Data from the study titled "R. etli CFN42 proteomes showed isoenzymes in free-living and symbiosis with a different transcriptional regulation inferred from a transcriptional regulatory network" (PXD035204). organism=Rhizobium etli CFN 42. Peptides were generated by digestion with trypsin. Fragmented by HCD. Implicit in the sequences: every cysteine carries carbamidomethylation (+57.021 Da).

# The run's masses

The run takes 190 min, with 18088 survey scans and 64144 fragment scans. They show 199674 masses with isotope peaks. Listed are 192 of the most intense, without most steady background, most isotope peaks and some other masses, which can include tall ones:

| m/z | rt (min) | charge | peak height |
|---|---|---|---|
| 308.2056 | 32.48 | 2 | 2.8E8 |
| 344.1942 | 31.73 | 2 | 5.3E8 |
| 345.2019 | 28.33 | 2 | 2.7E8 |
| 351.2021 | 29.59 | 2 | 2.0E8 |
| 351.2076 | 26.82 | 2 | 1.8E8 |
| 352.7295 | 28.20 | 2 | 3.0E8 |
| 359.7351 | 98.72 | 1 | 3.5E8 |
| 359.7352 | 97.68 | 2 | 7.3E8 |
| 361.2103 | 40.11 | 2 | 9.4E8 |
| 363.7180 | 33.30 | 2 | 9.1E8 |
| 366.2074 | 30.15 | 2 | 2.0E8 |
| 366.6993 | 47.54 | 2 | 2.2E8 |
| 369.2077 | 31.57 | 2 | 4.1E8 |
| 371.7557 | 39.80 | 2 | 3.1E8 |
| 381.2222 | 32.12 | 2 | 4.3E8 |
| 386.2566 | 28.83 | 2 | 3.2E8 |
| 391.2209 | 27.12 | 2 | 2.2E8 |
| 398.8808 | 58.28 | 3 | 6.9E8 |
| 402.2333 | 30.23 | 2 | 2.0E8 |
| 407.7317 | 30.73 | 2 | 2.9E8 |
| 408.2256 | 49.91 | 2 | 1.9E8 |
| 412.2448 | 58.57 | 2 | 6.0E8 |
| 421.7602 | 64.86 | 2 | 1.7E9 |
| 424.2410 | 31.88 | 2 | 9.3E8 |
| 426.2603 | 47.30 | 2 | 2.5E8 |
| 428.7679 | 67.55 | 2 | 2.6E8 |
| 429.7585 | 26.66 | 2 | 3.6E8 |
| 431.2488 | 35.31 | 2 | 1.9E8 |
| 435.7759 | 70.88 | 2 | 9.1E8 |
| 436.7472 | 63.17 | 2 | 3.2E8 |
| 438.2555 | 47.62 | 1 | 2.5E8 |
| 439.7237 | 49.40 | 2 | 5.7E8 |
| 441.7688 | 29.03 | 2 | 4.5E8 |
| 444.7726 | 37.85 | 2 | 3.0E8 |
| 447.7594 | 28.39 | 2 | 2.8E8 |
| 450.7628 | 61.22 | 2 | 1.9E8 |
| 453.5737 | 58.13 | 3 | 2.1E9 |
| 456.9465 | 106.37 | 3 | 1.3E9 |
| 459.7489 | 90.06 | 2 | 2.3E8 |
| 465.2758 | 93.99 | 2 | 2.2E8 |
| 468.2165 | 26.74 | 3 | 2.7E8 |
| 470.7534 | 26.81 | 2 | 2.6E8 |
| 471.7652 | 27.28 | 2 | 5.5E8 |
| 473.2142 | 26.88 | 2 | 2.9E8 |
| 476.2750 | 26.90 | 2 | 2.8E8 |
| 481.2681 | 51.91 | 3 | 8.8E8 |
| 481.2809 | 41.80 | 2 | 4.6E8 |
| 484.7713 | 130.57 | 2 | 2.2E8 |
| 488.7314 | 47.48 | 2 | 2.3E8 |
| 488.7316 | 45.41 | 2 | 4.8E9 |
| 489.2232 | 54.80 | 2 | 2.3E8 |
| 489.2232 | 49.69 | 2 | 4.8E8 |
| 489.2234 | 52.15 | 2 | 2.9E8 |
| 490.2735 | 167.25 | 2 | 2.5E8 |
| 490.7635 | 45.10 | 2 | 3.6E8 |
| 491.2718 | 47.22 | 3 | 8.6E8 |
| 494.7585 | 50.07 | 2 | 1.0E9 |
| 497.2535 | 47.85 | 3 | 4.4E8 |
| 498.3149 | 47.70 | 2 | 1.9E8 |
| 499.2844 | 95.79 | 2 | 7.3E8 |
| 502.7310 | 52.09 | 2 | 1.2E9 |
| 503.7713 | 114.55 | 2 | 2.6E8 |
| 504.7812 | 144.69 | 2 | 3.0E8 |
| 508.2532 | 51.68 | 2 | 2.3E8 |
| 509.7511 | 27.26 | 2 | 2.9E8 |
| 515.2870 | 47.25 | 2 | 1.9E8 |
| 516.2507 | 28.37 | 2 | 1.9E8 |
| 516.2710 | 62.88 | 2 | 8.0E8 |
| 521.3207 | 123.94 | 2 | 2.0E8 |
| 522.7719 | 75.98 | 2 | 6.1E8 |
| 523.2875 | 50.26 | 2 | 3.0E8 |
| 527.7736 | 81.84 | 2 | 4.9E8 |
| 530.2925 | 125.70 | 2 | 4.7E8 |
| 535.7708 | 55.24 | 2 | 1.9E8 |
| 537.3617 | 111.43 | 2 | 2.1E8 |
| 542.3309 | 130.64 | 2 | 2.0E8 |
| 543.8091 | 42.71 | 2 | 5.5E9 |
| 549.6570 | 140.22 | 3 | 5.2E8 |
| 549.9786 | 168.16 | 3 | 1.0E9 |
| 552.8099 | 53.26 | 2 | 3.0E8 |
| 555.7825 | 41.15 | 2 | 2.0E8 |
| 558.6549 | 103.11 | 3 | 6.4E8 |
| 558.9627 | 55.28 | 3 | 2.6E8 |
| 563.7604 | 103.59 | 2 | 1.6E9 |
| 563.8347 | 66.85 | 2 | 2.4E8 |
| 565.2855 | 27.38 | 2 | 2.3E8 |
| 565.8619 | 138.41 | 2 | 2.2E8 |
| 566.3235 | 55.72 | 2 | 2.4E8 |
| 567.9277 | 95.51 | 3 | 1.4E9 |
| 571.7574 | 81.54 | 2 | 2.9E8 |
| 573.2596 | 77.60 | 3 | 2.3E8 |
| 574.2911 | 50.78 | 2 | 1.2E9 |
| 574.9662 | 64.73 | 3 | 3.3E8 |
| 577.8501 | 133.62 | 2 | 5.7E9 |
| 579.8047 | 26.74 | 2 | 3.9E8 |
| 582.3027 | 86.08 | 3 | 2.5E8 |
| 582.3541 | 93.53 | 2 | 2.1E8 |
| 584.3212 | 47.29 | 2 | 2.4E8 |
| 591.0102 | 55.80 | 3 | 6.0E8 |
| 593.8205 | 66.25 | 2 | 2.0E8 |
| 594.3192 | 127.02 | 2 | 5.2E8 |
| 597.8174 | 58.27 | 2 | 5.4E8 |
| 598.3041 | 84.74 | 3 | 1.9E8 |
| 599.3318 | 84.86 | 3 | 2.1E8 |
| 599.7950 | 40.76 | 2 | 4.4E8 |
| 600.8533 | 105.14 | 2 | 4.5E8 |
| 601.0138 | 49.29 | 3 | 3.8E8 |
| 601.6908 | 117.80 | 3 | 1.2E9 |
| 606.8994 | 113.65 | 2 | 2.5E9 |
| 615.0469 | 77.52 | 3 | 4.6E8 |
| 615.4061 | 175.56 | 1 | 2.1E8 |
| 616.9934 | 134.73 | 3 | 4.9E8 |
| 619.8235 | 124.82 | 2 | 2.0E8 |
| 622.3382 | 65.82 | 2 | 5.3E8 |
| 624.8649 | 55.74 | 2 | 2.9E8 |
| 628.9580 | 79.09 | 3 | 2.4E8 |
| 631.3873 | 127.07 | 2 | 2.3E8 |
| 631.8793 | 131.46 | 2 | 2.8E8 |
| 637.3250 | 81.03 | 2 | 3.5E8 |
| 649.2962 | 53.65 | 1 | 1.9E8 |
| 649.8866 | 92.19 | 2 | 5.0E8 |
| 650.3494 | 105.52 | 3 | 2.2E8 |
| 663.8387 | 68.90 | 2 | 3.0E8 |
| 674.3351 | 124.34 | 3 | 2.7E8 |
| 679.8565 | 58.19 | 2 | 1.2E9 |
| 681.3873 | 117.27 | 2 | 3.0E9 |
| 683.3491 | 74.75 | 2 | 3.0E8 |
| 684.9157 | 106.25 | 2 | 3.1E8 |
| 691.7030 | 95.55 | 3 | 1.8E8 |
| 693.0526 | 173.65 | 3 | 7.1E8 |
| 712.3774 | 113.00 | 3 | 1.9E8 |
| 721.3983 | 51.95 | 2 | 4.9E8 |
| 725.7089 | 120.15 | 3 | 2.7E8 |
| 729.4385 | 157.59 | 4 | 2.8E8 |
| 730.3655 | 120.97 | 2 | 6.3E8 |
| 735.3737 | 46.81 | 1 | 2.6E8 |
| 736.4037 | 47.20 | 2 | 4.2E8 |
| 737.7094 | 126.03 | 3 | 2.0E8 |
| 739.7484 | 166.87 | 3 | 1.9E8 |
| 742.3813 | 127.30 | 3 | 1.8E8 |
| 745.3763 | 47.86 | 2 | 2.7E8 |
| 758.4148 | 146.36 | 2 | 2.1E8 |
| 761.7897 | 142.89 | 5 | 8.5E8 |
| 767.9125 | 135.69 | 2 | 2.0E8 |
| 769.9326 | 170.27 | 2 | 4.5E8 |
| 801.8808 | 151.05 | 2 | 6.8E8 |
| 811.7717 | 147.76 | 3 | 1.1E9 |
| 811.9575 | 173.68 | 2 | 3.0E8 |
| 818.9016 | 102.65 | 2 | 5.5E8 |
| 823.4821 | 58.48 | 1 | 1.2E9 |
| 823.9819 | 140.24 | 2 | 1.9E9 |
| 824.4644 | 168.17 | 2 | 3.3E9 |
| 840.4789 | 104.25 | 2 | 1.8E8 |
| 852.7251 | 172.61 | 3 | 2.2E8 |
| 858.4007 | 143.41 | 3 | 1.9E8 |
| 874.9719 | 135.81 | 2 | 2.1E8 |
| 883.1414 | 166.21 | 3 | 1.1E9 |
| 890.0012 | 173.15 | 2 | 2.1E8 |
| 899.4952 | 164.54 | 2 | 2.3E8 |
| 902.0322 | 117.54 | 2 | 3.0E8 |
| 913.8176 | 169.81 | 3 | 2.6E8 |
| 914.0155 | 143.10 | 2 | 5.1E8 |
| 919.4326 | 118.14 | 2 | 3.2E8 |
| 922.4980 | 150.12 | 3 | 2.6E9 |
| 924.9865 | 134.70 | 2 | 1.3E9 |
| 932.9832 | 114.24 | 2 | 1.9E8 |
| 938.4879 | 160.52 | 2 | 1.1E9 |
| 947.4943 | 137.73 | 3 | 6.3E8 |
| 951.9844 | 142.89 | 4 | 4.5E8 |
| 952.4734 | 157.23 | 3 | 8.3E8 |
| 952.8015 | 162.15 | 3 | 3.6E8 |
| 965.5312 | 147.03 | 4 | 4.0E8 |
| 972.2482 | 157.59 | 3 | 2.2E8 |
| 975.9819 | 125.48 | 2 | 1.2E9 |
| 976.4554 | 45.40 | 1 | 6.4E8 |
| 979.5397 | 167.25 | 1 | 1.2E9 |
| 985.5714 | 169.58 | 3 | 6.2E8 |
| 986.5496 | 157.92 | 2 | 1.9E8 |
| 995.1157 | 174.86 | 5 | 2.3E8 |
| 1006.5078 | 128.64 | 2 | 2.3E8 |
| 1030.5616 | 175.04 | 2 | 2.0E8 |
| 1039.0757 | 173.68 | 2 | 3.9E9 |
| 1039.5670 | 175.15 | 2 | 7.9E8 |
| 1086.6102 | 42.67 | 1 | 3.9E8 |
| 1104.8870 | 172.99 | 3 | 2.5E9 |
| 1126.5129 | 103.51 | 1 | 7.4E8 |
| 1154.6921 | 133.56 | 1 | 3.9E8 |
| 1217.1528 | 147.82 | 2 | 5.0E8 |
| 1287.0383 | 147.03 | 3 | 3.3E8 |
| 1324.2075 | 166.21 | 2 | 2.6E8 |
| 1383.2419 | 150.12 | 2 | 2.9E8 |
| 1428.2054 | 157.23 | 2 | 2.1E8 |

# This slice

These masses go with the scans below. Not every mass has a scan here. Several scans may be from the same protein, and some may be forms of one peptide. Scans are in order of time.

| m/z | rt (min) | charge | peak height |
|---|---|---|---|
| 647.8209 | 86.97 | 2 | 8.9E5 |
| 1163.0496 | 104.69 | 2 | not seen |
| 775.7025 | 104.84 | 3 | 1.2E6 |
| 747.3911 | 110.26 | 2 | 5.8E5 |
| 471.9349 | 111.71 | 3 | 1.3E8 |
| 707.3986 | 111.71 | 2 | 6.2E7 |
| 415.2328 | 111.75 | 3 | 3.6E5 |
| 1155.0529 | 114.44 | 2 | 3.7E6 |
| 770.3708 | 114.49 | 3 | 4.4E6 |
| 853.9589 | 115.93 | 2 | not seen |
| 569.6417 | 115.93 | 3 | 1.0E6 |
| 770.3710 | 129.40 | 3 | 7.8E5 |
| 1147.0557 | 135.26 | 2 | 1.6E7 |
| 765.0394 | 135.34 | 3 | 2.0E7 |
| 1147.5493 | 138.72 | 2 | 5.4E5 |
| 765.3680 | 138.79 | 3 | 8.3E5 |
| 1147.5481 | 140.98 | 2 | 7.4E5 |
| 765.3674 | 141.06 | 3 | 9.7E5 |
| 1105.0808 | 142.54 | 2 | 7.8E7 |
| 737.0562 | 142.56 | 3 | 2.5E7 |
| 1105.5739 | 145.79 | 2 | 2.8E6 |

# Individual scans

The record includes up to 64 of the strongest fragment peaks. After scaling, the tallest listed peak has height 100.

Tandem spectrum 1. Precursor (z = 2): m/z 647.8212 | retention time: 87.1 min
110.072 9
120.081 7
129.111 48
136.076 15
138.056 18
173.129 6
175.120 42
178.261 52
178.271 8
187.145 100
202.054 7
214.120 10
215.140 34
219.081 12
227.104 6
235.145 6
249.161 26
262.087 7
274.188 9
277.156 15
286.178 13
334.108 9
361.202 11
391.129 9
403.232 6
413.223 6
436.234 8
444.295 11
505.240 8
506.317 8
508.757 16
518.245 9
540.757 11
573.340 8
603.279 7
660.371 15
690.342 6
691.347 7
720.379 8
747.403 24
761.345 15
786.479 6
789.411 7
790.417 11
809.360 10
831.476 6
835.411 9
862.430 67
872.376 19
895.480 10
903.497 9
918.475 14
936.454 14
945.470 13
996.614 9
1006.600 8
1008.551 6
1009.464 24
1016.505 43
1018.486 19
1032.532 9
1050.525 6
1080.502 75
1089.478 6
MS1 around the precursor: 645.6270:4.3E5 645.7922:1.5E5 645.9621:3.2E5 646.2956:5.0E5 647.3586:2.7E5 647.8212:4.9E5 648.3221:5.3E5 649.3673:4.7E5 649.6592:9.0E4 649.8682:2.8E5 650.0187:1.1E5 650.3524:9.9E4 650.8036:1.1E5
Best match: TIAM(ox)DSSEGLVR
Conf.: 0.99
Close rivals: n/a
Ions assigned: y1 175.120 | a2 187.145 | b2 215.140 | int AM(ox) 219.081 | y2 274.188 | b3 286.178 | int AM(ox)D 334.108 | y4 444.295 | y9 2+ 505.240 | y10-CH4SO 2+ 508.757 | y10 2+ 540.757 | y5 573.340 | y6 660.371 | y7 747.403 | y8 862.430 | y9-CH4SO 945.470 | y9 1009.464 | y10-CH4SO 1016.505 | y10 1080.502

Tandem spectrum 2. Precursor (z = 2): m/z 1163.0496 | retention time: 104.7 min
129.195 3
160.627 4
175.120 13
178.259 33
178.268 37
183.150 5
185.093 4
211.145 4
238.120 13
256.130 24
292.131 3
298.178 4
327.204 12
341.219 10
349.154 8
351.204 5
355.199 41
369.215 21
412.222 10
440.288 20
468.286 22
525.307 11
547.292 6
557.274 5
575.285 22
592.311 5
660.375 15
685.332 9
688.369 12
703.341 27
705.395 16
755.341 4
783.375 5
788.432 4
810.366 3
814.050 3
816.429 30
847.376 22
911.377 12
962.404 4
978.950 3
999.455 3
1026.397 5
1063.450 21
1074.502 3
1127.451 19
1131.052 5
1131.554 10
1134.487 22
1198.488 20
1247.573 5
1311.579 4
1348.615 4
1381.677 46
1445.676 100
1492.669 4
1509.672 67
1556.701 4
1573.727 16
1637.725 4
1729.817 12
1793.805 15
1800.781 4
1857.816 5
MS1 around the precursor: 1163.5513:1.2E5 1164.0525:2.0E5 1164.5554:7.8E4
Best match: IPSAVGYQPTLATDM(ox)GQM(ox)QER
Conf.: 0.99
Close rivals: n/a
Ions assigned: y1 175.120 | a2 183.150 | b2 211.145 | int PSA-H2O 238.120 | int PSA 256.130 | b3 298.178 | a4 341.219 | int GYQ 349.154 | b4-H2O 351.204 | int PSAV 355.199 | b4 369.215 | int PSAVG 412.222 | a5 440.288 | b5 468.286 | b6 525.307 | int PSAVGY 575.285 | a7 660.375 | b7 688.369 | y13 2+ 755.341 | a8 788.432 | y14-H2O 2+ 810.366 | b8 816.429 | y7-CH4SO 847.376 | y7 911.377 | y8-CH4SO 962.404 | y17 2+ 978.950 | y8 1026.397 | y9-CH4SO 1063.450 | y9 1127.451 | precursor-CH4SO 2+ 1131.052 | precursor-CH4SO 2+ iso1 1131.554 | y10-CH4SO 1134.487 | y10 1198.488 | y11-CH4SO 1247.573 | y11 1311.579 | y12-CH4SO 1348.615 | y13-CH4SO 1445.676 | y13 1509.672 | y14-CH4SO 1573.727 | y14 1637.725 | b17-NH3 1729.817 | y15 1800.781 | y16 1857.816

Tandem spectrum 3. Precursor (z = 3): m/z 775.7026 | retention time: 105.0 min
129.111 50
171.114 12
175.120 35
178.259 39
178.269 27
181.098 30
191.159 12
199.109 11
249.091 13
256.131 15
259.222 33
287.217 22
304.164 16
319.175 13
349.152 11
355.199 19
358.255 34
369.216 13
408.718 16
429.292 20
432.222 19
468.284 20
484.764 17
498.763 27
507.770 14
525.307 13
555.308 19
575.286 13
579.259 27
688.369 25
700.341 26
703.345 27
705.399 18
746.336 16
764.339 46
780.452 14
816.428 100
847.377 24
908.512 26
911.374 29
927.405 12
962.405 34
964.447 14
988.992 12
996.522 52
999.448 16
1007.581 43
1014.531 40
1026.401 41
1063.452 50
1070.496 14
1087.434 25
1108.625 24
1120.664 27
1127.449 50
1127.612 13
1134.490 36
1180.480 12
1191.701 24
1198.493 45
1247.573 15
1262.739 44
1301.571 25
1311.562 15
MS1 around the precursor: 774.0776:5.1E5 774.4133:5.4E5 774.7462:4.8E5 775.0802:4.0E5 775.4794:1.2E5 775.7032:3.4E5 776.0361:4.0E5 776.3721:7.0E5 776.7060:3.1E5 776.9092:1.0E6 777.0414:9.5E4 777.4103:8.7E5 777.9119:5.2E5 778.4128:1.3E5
Same neutral mass as scan 2, at another charge and at about the same time. Shared peaks include that scan's b7, b8, y1, y7, y8, y9, y10 and y11.
Best match: IPSAVGYQPTLATDM(ox)GQM(ox)QER
Conf.: 0.98
Close rivals: n/a
Ions assigned: y1 175.120 | int PSA 256.131 | y2 304.164 | int GYQ 349.152 | int PSAV 355.199 | b4 369.216 | y3 432.222 | b5 468.284 | b6 525.307 | int PSAVGY 575.286 | y4 579.259 | b7 688.369 | y6-CH4SO 700.341 | y6 764.339 | b8 816.428 | y7-CH4SO 847.377 | y7 911.374 | y8-CH4SO 962.405 | b10-H2O 996.522 | b10 1014.531 | y8 1026.401 | y9-CH4SO 1063.452 | y9 1127.449 | b11 1127.612 | y10-CH4SO 1134.490 | y10-H2O 1180.480 | y10 1198.493 | y11-CH4SO 1247.573 | y11 1311.562

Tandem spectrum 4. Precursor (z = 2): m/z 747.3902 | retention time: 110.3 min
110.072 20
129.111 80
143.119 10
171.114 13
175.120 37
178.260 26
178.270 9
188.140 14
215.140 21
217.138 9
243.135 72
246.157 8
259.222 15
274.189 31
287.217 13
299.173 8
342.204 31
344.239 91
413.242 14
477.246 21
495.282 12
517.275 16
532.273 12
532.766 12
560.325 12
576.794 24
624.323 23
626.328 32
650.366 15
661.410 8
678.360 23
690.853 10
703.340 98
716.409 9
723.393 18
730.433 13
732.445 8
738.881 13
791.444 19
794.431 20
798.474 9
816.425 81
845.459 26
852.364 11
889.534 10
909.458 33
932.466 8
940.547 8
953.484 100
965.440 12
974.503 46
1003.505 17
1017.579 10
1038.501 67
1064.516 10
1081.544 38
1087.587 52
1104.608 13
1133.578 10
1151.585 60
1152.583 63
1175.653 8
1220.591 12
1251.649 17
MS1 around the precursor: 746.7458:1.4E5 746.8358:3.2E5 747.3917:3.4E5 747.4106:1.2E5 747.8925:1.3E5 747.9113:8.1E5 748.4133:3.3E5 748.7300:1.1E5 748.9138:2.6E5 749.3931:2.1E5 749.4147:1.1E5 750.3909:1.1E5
Best match: LEVAQHLGENEVR
Conf.: 0.99
Close rivals: n/a
Ions assigned: immonium H 110.072 | int VA-CO 143.119 | int VA 171.114 | y1 175.120 | a2 215.140 | b2 243.135 | y2 274.189 | int VAQ 299.173 | b3 342.204 | b4 413.242 | y8 2+ 477.246 | y4 517.275 | y9-H2O 2+ 532.273 | y9-NH3 2+ 532.766 | y10 2+ 576.794 | y11 2+ 626.328 | a6 650.366 | b6 678.360 | y12 2+ 690.853 | y6 703.340 | precursor-NH3 2+ 738.881 | b7 791.444 | y7 816.425 | y8 953.484 | y9-NH3 1064.516 | y9 1081.544 | y10 1152.583 | b11 1220.591 | y11 1251.649

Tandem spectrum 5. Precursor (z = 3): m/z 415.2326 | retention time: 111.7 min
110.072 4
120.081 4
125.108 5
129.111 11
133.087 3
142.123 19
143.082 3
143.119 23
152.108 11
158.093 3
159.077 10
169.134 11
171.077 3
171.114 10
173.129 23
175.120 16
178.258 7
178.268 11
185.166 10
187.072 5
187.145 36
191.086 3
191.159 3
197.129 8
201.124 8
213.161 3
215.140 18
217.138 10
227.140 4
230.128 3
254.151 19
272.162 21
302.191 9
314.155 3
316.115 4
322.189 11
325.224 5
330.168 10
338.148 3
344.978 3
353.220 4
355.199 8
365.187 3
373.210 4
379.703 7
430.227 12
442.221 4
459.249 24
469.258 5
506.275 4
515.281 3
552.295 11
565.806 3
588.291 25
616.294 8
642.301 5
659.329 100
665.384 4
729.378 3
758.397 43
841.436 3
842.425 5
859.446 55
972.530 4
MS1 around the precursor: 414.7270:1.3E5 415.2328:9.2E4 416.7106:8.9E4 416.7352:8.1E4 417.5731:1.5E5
Best match: LTGLTVAEHFR
Conf.: 0.99
Close rivals: n/a
Ions assigned: immonium H 110.072 | immonium F 120.081 | int GL-CO 143.119 | y1-NH3 158.093 | int TG 159.077 | int GL 171.114 | int TV-CO 173.129 | y1 175.120 | a2 187.145 | b2-H2O 197.129 | int TV 201.124 | b2 215.140 | y3 2+ 230.128 | b3-H2O 254.151 | b3 272.162 | y2 322.189 | y5 2+ 330.168 | int AEH 338.148 | int TGLT 373.210 | y6 2+ 379.703 | y7 2+ 430.227 | y3-NH3 442.221 | y3 459.249 | y9-H2O 2+ 506.275 | y9 2+ 515.281 | y10 2+ 565.806 | y4 588.291 | y5-NH3 642.301 | y5 659.329 | y6 758.397 | y7-H2O 841.436 | y7-NH3 842.425 | y7 859.446 | y8 972.530

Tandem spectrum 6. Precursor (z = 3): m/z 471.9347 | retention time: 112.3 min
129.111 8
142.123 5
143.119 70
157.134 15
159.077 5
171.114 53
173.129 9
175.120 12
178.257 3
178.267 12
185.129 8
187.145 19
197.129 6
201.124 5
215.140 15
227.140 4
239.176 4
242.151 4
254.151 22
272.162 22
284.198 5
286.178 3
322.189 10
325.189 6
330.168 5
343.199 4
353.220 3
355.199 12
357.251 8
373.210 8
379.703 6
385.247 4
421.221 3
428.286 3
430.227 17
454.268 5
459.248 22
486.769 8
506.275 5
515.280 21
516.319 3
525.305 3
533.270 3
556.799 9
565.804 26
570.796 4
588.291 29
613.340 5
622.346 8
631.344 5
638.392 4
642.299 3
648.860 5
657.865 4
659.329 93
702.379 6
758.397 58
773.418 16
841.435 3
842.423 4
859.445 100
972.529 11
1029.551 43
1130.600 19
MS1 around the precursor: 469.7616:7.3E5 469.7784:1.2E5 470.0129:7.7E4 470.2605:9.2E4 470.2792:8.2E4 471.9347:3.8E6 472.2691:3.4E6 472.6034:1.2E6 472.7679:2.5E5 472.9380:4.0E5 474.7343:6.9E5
Compared with scan 5, the neutral mass is about 170.11 Da heavier. The peaks in common include scan 5's y5 2+, y6, y6 2+, y7, y7 2+, y8, y9 2+ and y10 2+. Moved by the same mass: that scan's b2 to 385.247 (b4 here).
Best match: VALTGLTVAEHFR
Conf.: 0.99
Close rivals: n/a
Ions assigned: a2 143.119 | int AL-CO 157.134 | int TG 159.077 | b2 171.114 | int TV-CO 173.129 | y1 175.120 | int AL 185.129 | int LT-CO 187.145 | int LT-H2O 197.129 | int TV 201.124 | int LT 215.140 | int LTG-H2O 254.151 | int LTG 272.162 | b3 284.198 | int ALT 286.178 | y2 322.189 | y5 2+ 330.168 | int ALTG 343.199 | a4 357.251 | int TGLT 373.210 | y6 2+ 379.703 | b4 385.247 | y7-H2O 2+ 421.221 | y7 2+ 430.227 | y3 459.248 | y8 2+ 486.769 | y9-H2O 2+ 506.275 | y9 2+ 515.280 | y10-H2O 2+ 556.799 | y10 2+ 565.804 | y4 588.291 | y11-H2O 2+ 613.340 | y11 2+ 622.346 | b7-H2O 638.392 | y5-NH3 642.299 | y12-H2O 2+ 648.860 | y12 2+ 657.865 | y5 659.329 | y6 758.397 | y7-H2O 841.435 | y7-NH3 842.423 | y7 859.445 | y8 972.529 | y9 1029.551 | y10 1130.600

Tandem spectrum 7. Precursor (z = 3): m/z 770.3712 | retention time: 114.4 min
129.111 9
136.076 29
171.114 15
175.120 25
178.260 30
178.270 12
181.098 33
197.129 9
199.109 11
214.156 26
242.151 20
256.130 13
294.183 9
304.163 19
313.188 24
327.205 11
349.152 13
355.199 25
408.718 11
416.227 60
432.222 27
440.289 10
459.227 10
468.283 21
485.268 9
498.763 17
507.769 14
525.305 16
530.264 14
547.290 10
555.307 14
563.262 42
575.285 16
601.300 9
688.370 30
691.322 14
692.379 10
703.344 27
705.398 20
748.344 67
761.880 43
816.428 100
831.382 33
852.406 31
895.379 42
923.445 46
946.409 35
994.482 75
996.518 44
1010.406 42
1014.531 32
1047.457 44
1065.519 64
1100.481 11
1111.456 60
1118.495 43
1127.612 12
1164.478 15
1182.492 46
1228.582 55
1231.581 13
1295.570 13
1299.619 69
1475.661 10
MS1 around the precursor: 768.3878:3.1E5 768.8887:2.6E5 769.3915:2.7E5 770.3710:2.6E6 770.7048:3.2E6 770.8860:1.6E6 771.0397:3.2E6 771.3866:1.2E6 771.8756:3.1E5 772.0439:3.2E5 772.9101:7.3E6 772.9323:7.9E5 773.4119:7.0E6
Relative to scan 2, this peptide measures about 15.99 Da lighter. Shared peaks include scan 2's b5, b6, b7, b8 and y1. Shifted by that mass: scan 2's y7 to 895.379, y8 to 1010.406, y9 to 1111.456, y10 to 1182.492, y11 to 1295.570.
Best match: IPSAVGYQPTLATDM(ox)GQMQER
Conf.: 0.99
Close rivals: n/a
Ions assigned: immonium Y 136.076 | y1 175.120 | int PSA 256.130 | y2 304.163 | int GYQ 349.152 | int PSAV 355.199 | y3 432.222 | a5 440.289 | b5 468.283 | b6 525.305 | y4 563.262 | int PSAVGY 575.285 | b7 688.370 | y5 691.322 | y6 748.344 | b8 816.428 | y7-CH4SO 831.382 | y7 895.379 | y8-CH4SO 946.409 | b10-H2O 996.518 | y8 1010.406 | b10 1014.531 | y9-CH4SO 1047.457 | y9 1111.456 | y10-CH4SO 1118.495 | b11 1127.612 | y10-H2O 1164.478 | y10 1182.492 | y11-CH4SO 1231.581 | y11 1295.570 | y13-H2O 1475.661
Another precursor seems to contribute: QLAYAAACYIPGSR, 2+, precursor 770.89. Ions: b2 242.151 | b3 313.188 | y4 416.227 | b5 547.290 | y6 692.379 | y7 852.406 | y8 923.445 | y9 994.482 | y10 1065.519 | y11 1228.582 | y12 1299.619

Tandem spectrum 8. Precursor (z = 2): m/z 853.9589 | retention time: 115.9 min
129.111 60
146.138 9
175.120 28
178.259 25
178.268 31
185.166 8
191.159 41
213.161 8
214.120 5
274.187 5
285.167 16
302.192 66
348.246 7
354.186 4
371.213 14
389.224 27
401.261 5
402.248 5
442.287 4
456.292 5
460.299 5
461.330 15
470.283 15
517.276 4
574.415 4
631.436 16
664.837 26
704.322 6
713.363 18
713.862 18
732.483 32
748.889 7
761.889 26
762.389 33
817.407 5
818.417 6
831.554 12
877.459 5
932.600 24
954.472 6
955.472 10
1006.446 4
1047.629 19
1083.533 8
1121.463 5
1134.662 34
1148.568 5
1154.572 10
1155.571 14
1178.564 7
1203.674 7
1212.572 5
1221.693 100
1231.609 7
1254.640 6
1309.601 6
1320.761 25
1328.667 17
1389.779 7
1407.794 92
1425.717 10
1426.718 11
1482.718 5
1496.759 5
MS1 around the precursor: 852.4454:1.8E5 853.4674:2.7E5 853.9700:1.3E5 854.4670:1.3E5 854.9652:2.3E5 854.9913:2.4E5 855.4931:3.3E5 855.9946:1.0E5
Best match: unidentified

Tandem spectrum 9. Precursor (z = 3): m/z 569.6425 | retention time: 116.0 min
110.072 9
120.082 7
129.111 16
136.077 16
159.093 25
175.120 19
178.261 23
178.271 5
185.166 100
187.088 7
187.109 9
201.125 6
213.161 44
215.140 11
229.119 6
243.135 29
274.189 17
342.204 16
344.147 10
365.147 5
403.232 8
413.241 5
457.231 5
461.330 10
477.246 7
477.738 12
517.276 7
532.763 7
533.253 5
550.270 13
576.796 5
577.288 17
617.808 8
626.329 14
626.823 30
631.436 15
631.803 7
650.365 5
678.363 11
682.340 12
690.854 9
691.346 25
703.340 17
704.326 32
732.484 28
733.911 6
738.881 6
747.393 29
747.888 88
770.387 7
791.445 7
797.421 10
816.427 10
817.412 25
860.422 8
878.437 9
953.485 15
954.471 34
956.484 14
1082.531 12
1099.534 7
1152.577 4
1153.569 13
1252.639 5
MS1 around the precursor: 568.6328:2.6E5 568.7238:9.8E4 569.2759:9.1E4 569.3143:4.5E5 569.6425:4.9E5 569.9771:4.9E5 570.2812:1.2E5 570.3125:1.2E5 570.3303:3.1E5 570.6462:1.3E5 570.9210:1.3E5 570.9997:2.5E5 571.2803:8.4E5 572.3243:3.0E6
Compared with scan 4, the neutral mass is about 213.14 Da heavier. Recurring here: scan 4's y1, y2, y4, y6, y7, y8 and y8 2+. Moved by the same mass, divided by the ion's charge: scan 4's y12 2+ to 797.421 (y14 2+ here).
Best match: LVLEVAQ(deam)HLGENEVR
Conf.: 0.65
Close rivals: LVLEVAQHLGEN(deam)EVR (0.15)
Ions assigned for the first candidate: immonium H 110.072 | y1 175.120 | a2 185.166 | int EV-CO 201.125 | b2 213.161 | int LE-CO 215.140 | int EV 229.119 | int LE 243.135 | y2 274.189 | int VLE 342.204 | y3 403.232 | int LEVA 413.241 | y8 2+ 477.246 | y4 517.276 | y9-H2O 2+ 532.763 | y9-NH3 2+ 533.253 | y10 2+ 577.288 | y11 2+ 626.823 | y12-H2O 2+ 682.340 | y12 2+ 691.346 | y6 703.340 | y13-H2O 2+ 738.881 | y13 2+ 747.888 | y14 2+ 797.421 | y7 816.427 | y8 953.485 | y9 1082.531 | y10 1153.569 | y11 1252.639

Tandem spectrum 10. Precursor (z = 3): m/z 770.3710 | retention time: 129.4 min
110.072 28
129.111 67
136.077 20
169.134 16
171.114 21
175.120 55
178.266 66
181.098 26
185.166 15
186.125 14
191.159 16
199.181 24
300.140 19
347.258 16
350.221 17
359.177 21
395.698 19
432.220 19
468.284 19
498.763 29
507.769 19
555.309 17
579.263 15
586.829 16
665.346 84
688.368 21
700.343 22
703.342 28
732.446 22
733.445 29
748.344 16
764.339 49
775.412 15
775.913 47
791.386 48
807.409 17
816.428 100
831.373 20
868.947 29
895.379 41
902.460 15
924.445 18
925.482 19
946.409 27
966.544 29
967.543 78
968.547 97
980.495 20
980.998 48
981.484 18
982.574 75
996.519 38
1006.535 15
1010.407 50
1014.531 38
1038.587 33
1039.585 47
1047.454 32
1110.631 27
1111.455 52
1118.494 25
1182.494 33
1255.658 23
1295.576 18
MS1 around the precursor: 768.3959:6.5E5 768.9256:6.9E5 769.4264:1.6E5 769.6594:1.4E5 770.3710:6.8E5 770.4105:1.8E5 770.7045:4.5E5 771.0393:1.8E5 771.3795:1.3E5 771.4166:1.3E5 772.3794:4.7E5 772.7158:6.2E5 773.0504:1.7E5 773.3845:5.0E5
The same precursor as scan 7, but 15 min later. A modification may sit on another residue here, which would move the fragments between the two sites. Recurring here: that scan's b10, y1, y3, y7, y8, y9, y10 and y11.
Best match: IPSAVGYQPTLATDMGQM(ox)QER
Conf.: 0.98
Close rivals: n/a
Ions assigned: immonium Y 136.077 | y1 175.120 | y3 432.220 | b5 468.284 | y4 579.263 | b7 688.368 | y6-CH4SO 700.343 | y6 764.339 | b8 816.428 | y7 895.379 | y8-CH4SO 946.409 | b10-H2O 996.519 | y8 1010.407 | b10 1014.531 | y9-CH4SO 1047.454 | y9 1111.455 | y10-CH4SO 1118.494 | y10 1182.494 | y11 1295.576

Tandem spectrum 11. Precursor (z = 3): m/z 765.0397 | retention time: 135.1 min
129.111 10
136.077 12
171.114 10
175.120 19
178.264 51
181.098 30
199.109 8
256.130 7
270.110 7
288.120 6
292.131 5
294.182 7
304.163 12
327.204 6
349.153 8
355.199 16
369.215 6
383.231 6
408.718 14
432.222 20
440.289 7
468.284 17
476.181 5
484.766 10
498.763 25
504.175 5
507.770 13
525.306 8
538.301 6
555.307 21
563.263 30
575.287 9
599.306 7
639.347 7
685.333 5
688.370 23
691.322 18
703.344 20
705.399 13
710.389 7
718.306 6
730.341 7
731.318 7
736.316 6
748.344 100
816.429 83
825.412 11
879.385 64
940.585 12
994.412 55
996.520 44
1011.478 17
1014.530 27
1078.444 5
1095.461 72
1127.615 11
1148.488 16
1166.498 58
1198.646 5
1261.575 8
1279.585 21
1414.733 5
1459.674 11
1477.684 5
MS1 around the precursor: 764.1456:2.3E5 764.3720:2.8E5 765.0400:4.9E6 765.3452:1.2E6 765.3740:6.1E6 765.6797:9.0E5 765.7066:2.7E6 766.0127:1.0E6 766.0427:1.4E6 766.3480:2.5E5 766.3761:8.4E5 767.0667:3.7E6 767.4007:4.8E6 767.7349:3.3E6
Relative to scan 10, the neutral mass is about 15.99 Da lighter. Recurring here: scan 10's b5, b7, b8, b10, y1 and y3. Moved by the same mass: scan 10's y4 to 563.263, y6 to 748.344, y7 to 879.385, y8 to 994.412, y9 to 1095.461.
Best match: IPSAVGYQPTLATDMGQMQER
Conf.: 0.98
Close rivals: n/a
Ions assigned: immonium Y 136.077 | int AV 171.114 | y1 175.120 | int PT-H2O 181.098 | int PT 199.109 | int PSA 256.130 | int ATD-H2O 270.110 | int ATD 288.120 | int YQ 292.131 | y2 304.163 | int GYQ 349.153 | int PSAV 355.199 | b4 369.215 | int PTLA 383.231 | y3 432.222 | a5 440.289 | b5 468.284 | b6 525.306 | y4 563.263 | int PSAVGY 575.287 | int PTLATD 599.306 | b7 688.370 | y5 691.322 | y6-H2O 730.341 | y6-NH3 731.318 | y6 748.344 | b8 816.429 | y7 879.385 | y8 994.412 | b10-H2O 996.520 | b10 1014.530 | y9-NH3 1078.444 | y9 1095.461 | b11 1127.615 | y10-H2O 1148.488 | y10 1166.498 | b12 1198.646 | y11-H2O 1261.575 | y11 1279.585 | b14 1414.733 | y13-H2O 1459.674 | y13 1477.684

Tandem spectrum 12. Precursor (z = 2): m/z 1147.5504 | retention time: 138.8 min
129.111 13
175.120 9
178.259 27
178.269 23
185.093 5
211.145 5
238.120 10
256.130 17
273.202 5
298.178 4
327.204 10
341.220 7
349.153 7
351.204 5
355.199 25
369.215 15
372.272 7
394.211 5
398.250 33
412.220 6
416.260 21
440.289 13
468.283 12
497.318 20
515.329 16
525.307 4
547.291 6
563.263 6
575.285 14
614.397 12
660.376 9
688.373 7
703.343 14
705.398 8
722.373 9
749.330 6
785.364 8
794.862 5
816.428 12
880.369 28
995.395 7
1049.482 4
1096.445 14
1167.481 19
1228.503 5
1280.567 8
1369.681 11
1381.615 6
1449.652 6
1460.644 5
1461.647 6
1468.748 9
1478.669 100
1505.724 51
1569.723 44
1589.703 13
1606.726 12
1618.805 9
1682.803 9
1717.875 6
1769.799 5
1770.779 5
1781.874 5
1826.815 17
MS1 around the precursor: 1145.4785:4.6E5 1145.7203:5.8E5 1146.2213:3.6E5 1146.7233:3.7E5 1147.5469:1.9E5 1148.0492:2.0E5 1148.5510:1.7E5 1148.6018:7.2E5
Relative to scan 11, this peptide measures about 0.99 Da heavier. The peaks in common include scan 11's b4, b5, b6, b7, b8, y1 and y4. Moved by the same mass: scan 11's y6 to 749.330, y7 to 880.369, y8 to 995.395, y9 to 1096.445, y10 to 1167.481.
Best match: IPSAVGYQPTLATDMGQ(deam)MQER
Conf.: 0.95
Close rivals: n/a
Ions assigned: y1 175.120 | b2 211.145 | int PSA-H2O 238.120 | int PSA 256.130 | b3 298.178 | a4 341.220 | int GYQ 349.153 | b4-H2O 351.204 | int PSAV 355.199 | b4 369.215 | int PSAVG 412.220 | a5 440.289 | b5 468.283 | b6 525.307 | y4 563.263 | int PSAVGY 575.285 | a7 660.376 | b7 688.373 | y6 749.330 | y14-H2O 2+ 794.862 | b8 816.428 | y7 880.369 | y8 995.395 | y9 1096.445 | y10 1167.481 | y11 1280.567 | y12 1381.615 | y13-H2O 1460.644 | y13-NH3 1461.647 | y13 1478.669 | y14-NH3 1589.703 | y14 1606.726 | y15 1769.799 | y16 1826.815

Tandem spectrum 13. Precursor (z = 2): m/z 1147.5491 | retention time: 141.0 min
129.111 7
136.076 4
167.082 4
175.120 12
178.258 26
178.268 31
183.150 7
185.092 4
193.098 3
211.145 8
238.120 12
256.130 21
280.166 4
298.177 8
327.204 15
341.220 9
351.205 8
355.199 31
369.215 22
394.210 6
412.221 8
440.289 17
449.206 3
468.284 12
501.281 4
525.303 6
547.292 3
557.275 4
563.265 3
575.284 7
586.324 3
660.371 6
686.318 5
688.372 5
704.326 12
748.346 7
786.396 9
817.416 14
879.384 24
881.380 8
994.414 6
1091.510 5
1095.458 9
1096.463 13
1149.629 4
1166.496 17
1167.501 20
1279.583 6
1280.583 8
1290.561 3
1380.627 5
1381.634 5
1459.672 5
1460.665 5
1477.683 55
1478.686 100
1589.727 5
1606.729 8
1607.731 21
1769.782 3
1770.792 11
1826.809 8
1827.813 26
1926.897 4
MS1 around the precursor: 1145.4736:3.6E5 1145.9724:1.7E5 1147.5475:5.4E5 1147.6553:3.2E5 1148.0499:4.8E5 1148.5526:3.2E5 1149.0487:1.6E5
Same precursor as scan 12, but 2 min later. A modification may sit on another residue here, which would move the fragments between the two sites. The peaks in common include that scan's b5, b6, b7, y1, y4, y14, y15 and y16.
Best match: IPSAVGYQ(deam)PTLATDMGQMQER
Conf.: 0.99
Close rivals: n/a
Ions assigned: immonium Y 136.076 | y1 175.120 | a2 183.150 | b2 211.145 | int PSA-H2O 238.120 | int PSA 256.130 | b3-H2O 280.166 | b3 298.177 | a4 341.220 | b4-H2O 351.205 | int PSAV 355.199 | b4 369.215 | int PSAVG 412.221 | a5 440.289 | int VGYQ(deam) 449.206 | b5 468.284 | b6 525.303 | y4 563.265 | int PSAVGY 575.284 | a7 660.371 | b7 688.372 | y6 748.346 | b8 817.416 | y7 879.384 | y8 994.414 | y9 1095.458 | y10 1166.496 | y10 iso1 1167.501 | y11 1279.583 | y11 iso1 1280.583 | y12 1380.627 | y12 iso1 1381.634 | y13-H2O 1459.672 | y13-NH3 1460.665 | y13 1477.683 | y14 1606.729 | y15 1769.782 | y16 1826.809

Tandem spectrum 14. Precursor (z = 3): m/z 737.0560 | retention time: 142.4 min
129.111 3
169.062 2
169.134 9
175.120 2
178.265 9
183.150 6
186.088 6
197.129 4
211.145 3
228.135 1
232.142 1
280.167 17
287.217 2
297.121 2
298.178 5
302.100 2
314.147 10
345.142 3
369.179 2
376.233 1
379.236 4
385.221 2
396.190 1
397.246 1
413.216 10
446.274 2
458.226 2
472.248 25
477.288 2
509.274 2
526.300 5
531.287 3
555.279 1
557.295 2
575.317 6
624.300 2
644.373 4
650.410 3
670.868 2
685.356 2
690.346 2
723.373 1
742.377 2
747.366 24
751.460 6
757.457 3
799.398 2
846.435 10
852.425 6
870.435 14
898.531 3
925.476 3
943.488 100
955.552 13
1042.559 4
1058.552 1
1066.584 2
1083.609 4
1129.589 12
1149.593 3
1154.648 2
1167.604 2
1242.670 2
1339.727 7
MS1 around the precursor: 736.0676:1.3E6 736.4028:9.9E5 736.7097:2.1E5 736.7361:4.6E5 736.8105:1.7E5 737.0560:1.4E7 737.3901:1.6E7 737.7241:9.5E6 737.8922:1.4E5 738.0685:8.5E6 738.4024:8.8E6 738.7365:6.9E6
Best match: GQQVIDTGAPISVPVGDETLGR
Conf.: 0.99
Close rivals: n/a
Ions assigned: b2-NH3 169.062 | int VP-CO 169.134 | y1 175.120 | int PI-CO 183.150 | b2 186.088 | int VP 197.129 | int PI 211.145 | int QV 228.135 | y2 232.142 | int PIS-H2O 280.167 | b3-NH3 297.121 | int PIS 298.178 | int GDE 302.100 | b3 314.147 | int DTGA 345.142 | int PVGD 369.179 | a4 385.221 | b4-NH3 396.190 | int PISV 397.246 | b4 413.216 | y4 446.274 | y9 2+ 472.248 | b5-NH3 509.274 | b5 526.300 | y5 575.317 | b6-NH3 624.300 | y6 690.346 | b7 742.377 | y7 747.366 | b8 799.398 | y8 846.435 | b9-H2O 852.425 | b9 870.435 | y9-H2O 925.476 | y9 943.488 | y10 1042.559 | y11 1129.589 | b12-H2O 1149.593 | b12 1167.604 | y12 1242.670 | y13 1339.727

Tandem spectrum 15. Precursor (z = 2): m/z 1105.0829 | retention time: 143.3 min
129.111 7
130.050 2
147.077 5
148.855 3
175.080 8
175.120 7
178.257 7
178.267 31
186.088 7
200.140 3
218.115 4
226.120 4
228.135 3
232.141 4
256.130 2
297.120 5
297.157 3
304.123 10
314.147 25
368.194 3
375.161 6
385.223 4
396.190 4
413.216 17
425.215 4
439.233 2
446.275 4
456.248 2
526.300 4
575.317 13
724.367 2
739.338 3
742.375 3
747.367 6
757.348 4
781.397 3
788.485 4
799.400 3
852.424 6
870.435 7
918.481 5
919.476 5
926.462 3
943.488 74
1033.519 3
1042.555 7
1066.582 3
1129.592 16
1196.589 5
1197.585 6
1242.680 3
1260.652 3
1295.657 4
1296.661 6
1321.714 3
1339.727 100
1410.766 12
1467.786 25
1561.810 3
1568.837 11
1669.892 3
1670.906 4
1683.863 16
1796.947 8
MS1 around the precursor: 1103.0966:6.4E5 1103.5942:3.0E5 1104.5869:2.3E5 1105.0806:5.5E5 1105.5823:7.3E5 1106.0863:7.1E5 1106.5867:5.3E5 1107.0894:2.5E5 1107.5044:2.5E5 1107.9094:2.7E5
Same neutral mass as scan 14, at another charge. Recurring here: that scan's y4, y5, y7, y9, y10, y11, y12 and y13.
Best match: GQQVIDTGAPISVPVGDETLGR
Conf.: 0.99
Close rivals: n/a
Ions assigned: y1 175.120 | b2 186.088 | int QV-CO 200.140 | int GAP 226.120 | int QV 228.135 | y2 232.141 | b3-NH3 297.120 | b3 314.147 | a4 385.223 | b4-NH3 396.190 | b4 413.216 | y4 446.275 | int QVID 456.248 | b5 526.300 | y5 575.317 | b7-H2O 724.367 | b7 742.375 | y7 747.367 | b8 799.400 | b9-H2O 852.424 | b9 870.435 | y9-NH3 926.462 | y9 943.488 | y10 1042.555 | y11 1129.592 | y12 1242.680 | y13-H2O 1321.714 | y13 1339.727 | y14 1410.766 | y15 1467.786 | y16 1568.837 | y17 1683.863 | y18 1796.947

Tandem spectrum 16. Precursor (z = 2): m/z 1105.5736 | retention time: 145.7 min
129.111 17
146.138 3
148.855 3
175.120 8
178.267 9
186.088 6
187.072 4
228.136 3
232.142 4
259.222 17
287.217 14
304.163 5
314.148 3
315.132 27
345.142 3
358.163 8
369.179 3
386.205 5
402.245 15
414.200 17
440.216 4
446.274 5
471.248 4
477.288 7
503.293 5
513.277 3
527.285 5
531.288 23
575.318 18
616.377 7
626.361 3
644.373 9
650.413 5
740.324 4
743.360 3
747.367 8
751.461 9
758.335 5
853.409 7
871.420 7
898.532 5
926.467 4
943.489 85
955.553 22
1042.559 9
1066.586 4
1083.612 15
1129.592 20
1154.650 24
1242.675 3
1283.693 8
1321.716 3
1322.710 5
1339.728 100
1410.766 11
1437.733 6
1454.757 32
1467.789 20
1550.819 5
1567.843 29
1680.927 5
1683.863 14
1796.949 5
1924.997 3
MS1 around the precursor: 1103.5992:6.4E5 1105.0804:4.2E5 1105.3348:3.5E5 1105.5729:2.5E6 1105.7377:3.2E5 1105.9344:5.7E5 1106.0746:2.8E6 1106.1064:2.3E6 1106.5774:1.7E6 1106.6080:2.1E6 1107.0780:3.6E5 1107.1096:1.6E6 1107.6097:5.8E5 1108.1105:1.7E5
Against scan 15, the neutral mass is about 0.98 Da heavier. The peaks in common include that scan's y10, y11, y12, y13, y14, y15, y17 and y18. Shifted by that mass: that scan's b3 to 315.132, b4 to 414.200, b5 to 527.285, b7 to 743.360, b9 to 871.420.
Best match: GQQ(deam)VIDTGAPISVPVGDETLGR
Conf.: 0.60
Close rivals: GQ(deam)QVIDTGAPISVPVGDETLGR (0.35)
Ions assigned for the first candidate: y1 175.120 | b2 186.088 | y2 232.142 | b3 315.132 | int DTGA 345.142 | int PVGD 369.179 | a4 386.205 | b4 414.200 | y4 446.274 | b5 527.285 | y5 575.318 | b7 743.360 | y7 747.367 | b9-H2O 853.409 | b9 871.420 | y9-NH3 926.467 | y9 943.489 | y10 1042.559 | y11 1129.592 | y12 1242.675 | y13-H2O 1321.716 | y13-NH3 1322.710 | y13 1339.728 | y14 1410.766 | y15 1467.789 | y16-H2O 1550.819 | y17 1683.863 | y18 1796.949

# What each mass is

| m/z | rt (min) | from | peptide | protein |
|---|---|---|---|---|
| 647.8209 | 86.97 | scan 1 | TIAM(ox)DSSEGLVR | atpD |
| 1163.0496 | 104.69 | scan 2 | IPSAVGYQPTLATDM(ox)GQM(ox)QER | atpD |
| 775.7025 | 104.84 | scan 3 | IPSAVGYQPTLATDM(ox)GQM(ox)QER | atpD |
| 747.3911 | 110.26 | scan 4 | LEVAQHLGENEVR | atpD |
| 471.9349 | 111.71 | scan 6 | VALTGLTVAEHFR | atpD |
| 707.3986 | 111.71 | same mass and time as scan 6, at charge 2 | VALTGLTVAEHFR | atpD |
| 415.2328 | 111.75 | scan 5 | LTGLTVAEHFR | atpD |
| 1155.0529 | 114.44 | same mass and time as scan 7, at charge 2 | IPSAVGYQPTLATDM(ox)GQMQER | atpD |
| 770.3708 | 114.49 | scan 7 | IPSAVGYQPTLATDM(ox)GQMQER | atpD |
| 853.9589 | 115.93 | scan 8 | unknown | - |
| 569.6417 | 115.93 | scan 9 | LVLEVAQ(deam)HLGENEVR (uncertain) | atpD, if the peptide is right |
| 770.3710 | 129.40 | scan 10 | IPSAVGYQPTLATDMGQM(ox)QER | atpD |
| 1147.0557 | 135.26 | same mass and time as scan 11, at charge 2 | IPSAVGYQPTLATDMGQMQER | atpD |
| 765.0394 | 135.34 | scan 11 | IPSAVGYQPTLATDMGQMQER | atpD |
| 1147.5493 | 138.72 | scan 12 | IPSAVGYQPTLATDMGQ(deam)MQER | atpD |
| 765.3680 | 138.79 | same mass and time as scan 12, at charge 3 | IPSAVGYQPTLATDMGQ(deam)MQER | atpD |
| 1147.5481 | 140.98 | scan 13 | IPSAVGYQ(deam)PTLATDMGQMQER | atpD |
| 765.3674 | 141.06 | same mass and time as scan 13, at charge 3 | IPSAVGYQ(deam)PTLATDMGQMQER | atpD |
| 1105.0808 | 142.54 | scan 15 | GQQVIDTGAPISVPVGDETLGR | atpD |
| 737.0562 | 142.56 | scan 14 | GQQVIDTGAPISVPVGDETLGR | atpD |
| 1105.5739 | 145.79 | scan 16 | GQQ(deam)VIDTGAPISVPVGDETLGR (site uncertain) | atpD |

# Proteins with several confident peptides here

- Scans 1, 2, 3, 4, 5, 6, 7, 10, 11, 12, 13, 14, 15 and 16: 6 peptides of ATP synthase subunit beta (atpD, Q2K3H0). These scans cover residues 46-92, 232-244 and 274-294 of its 475 residues. Scan 9 may belong here too.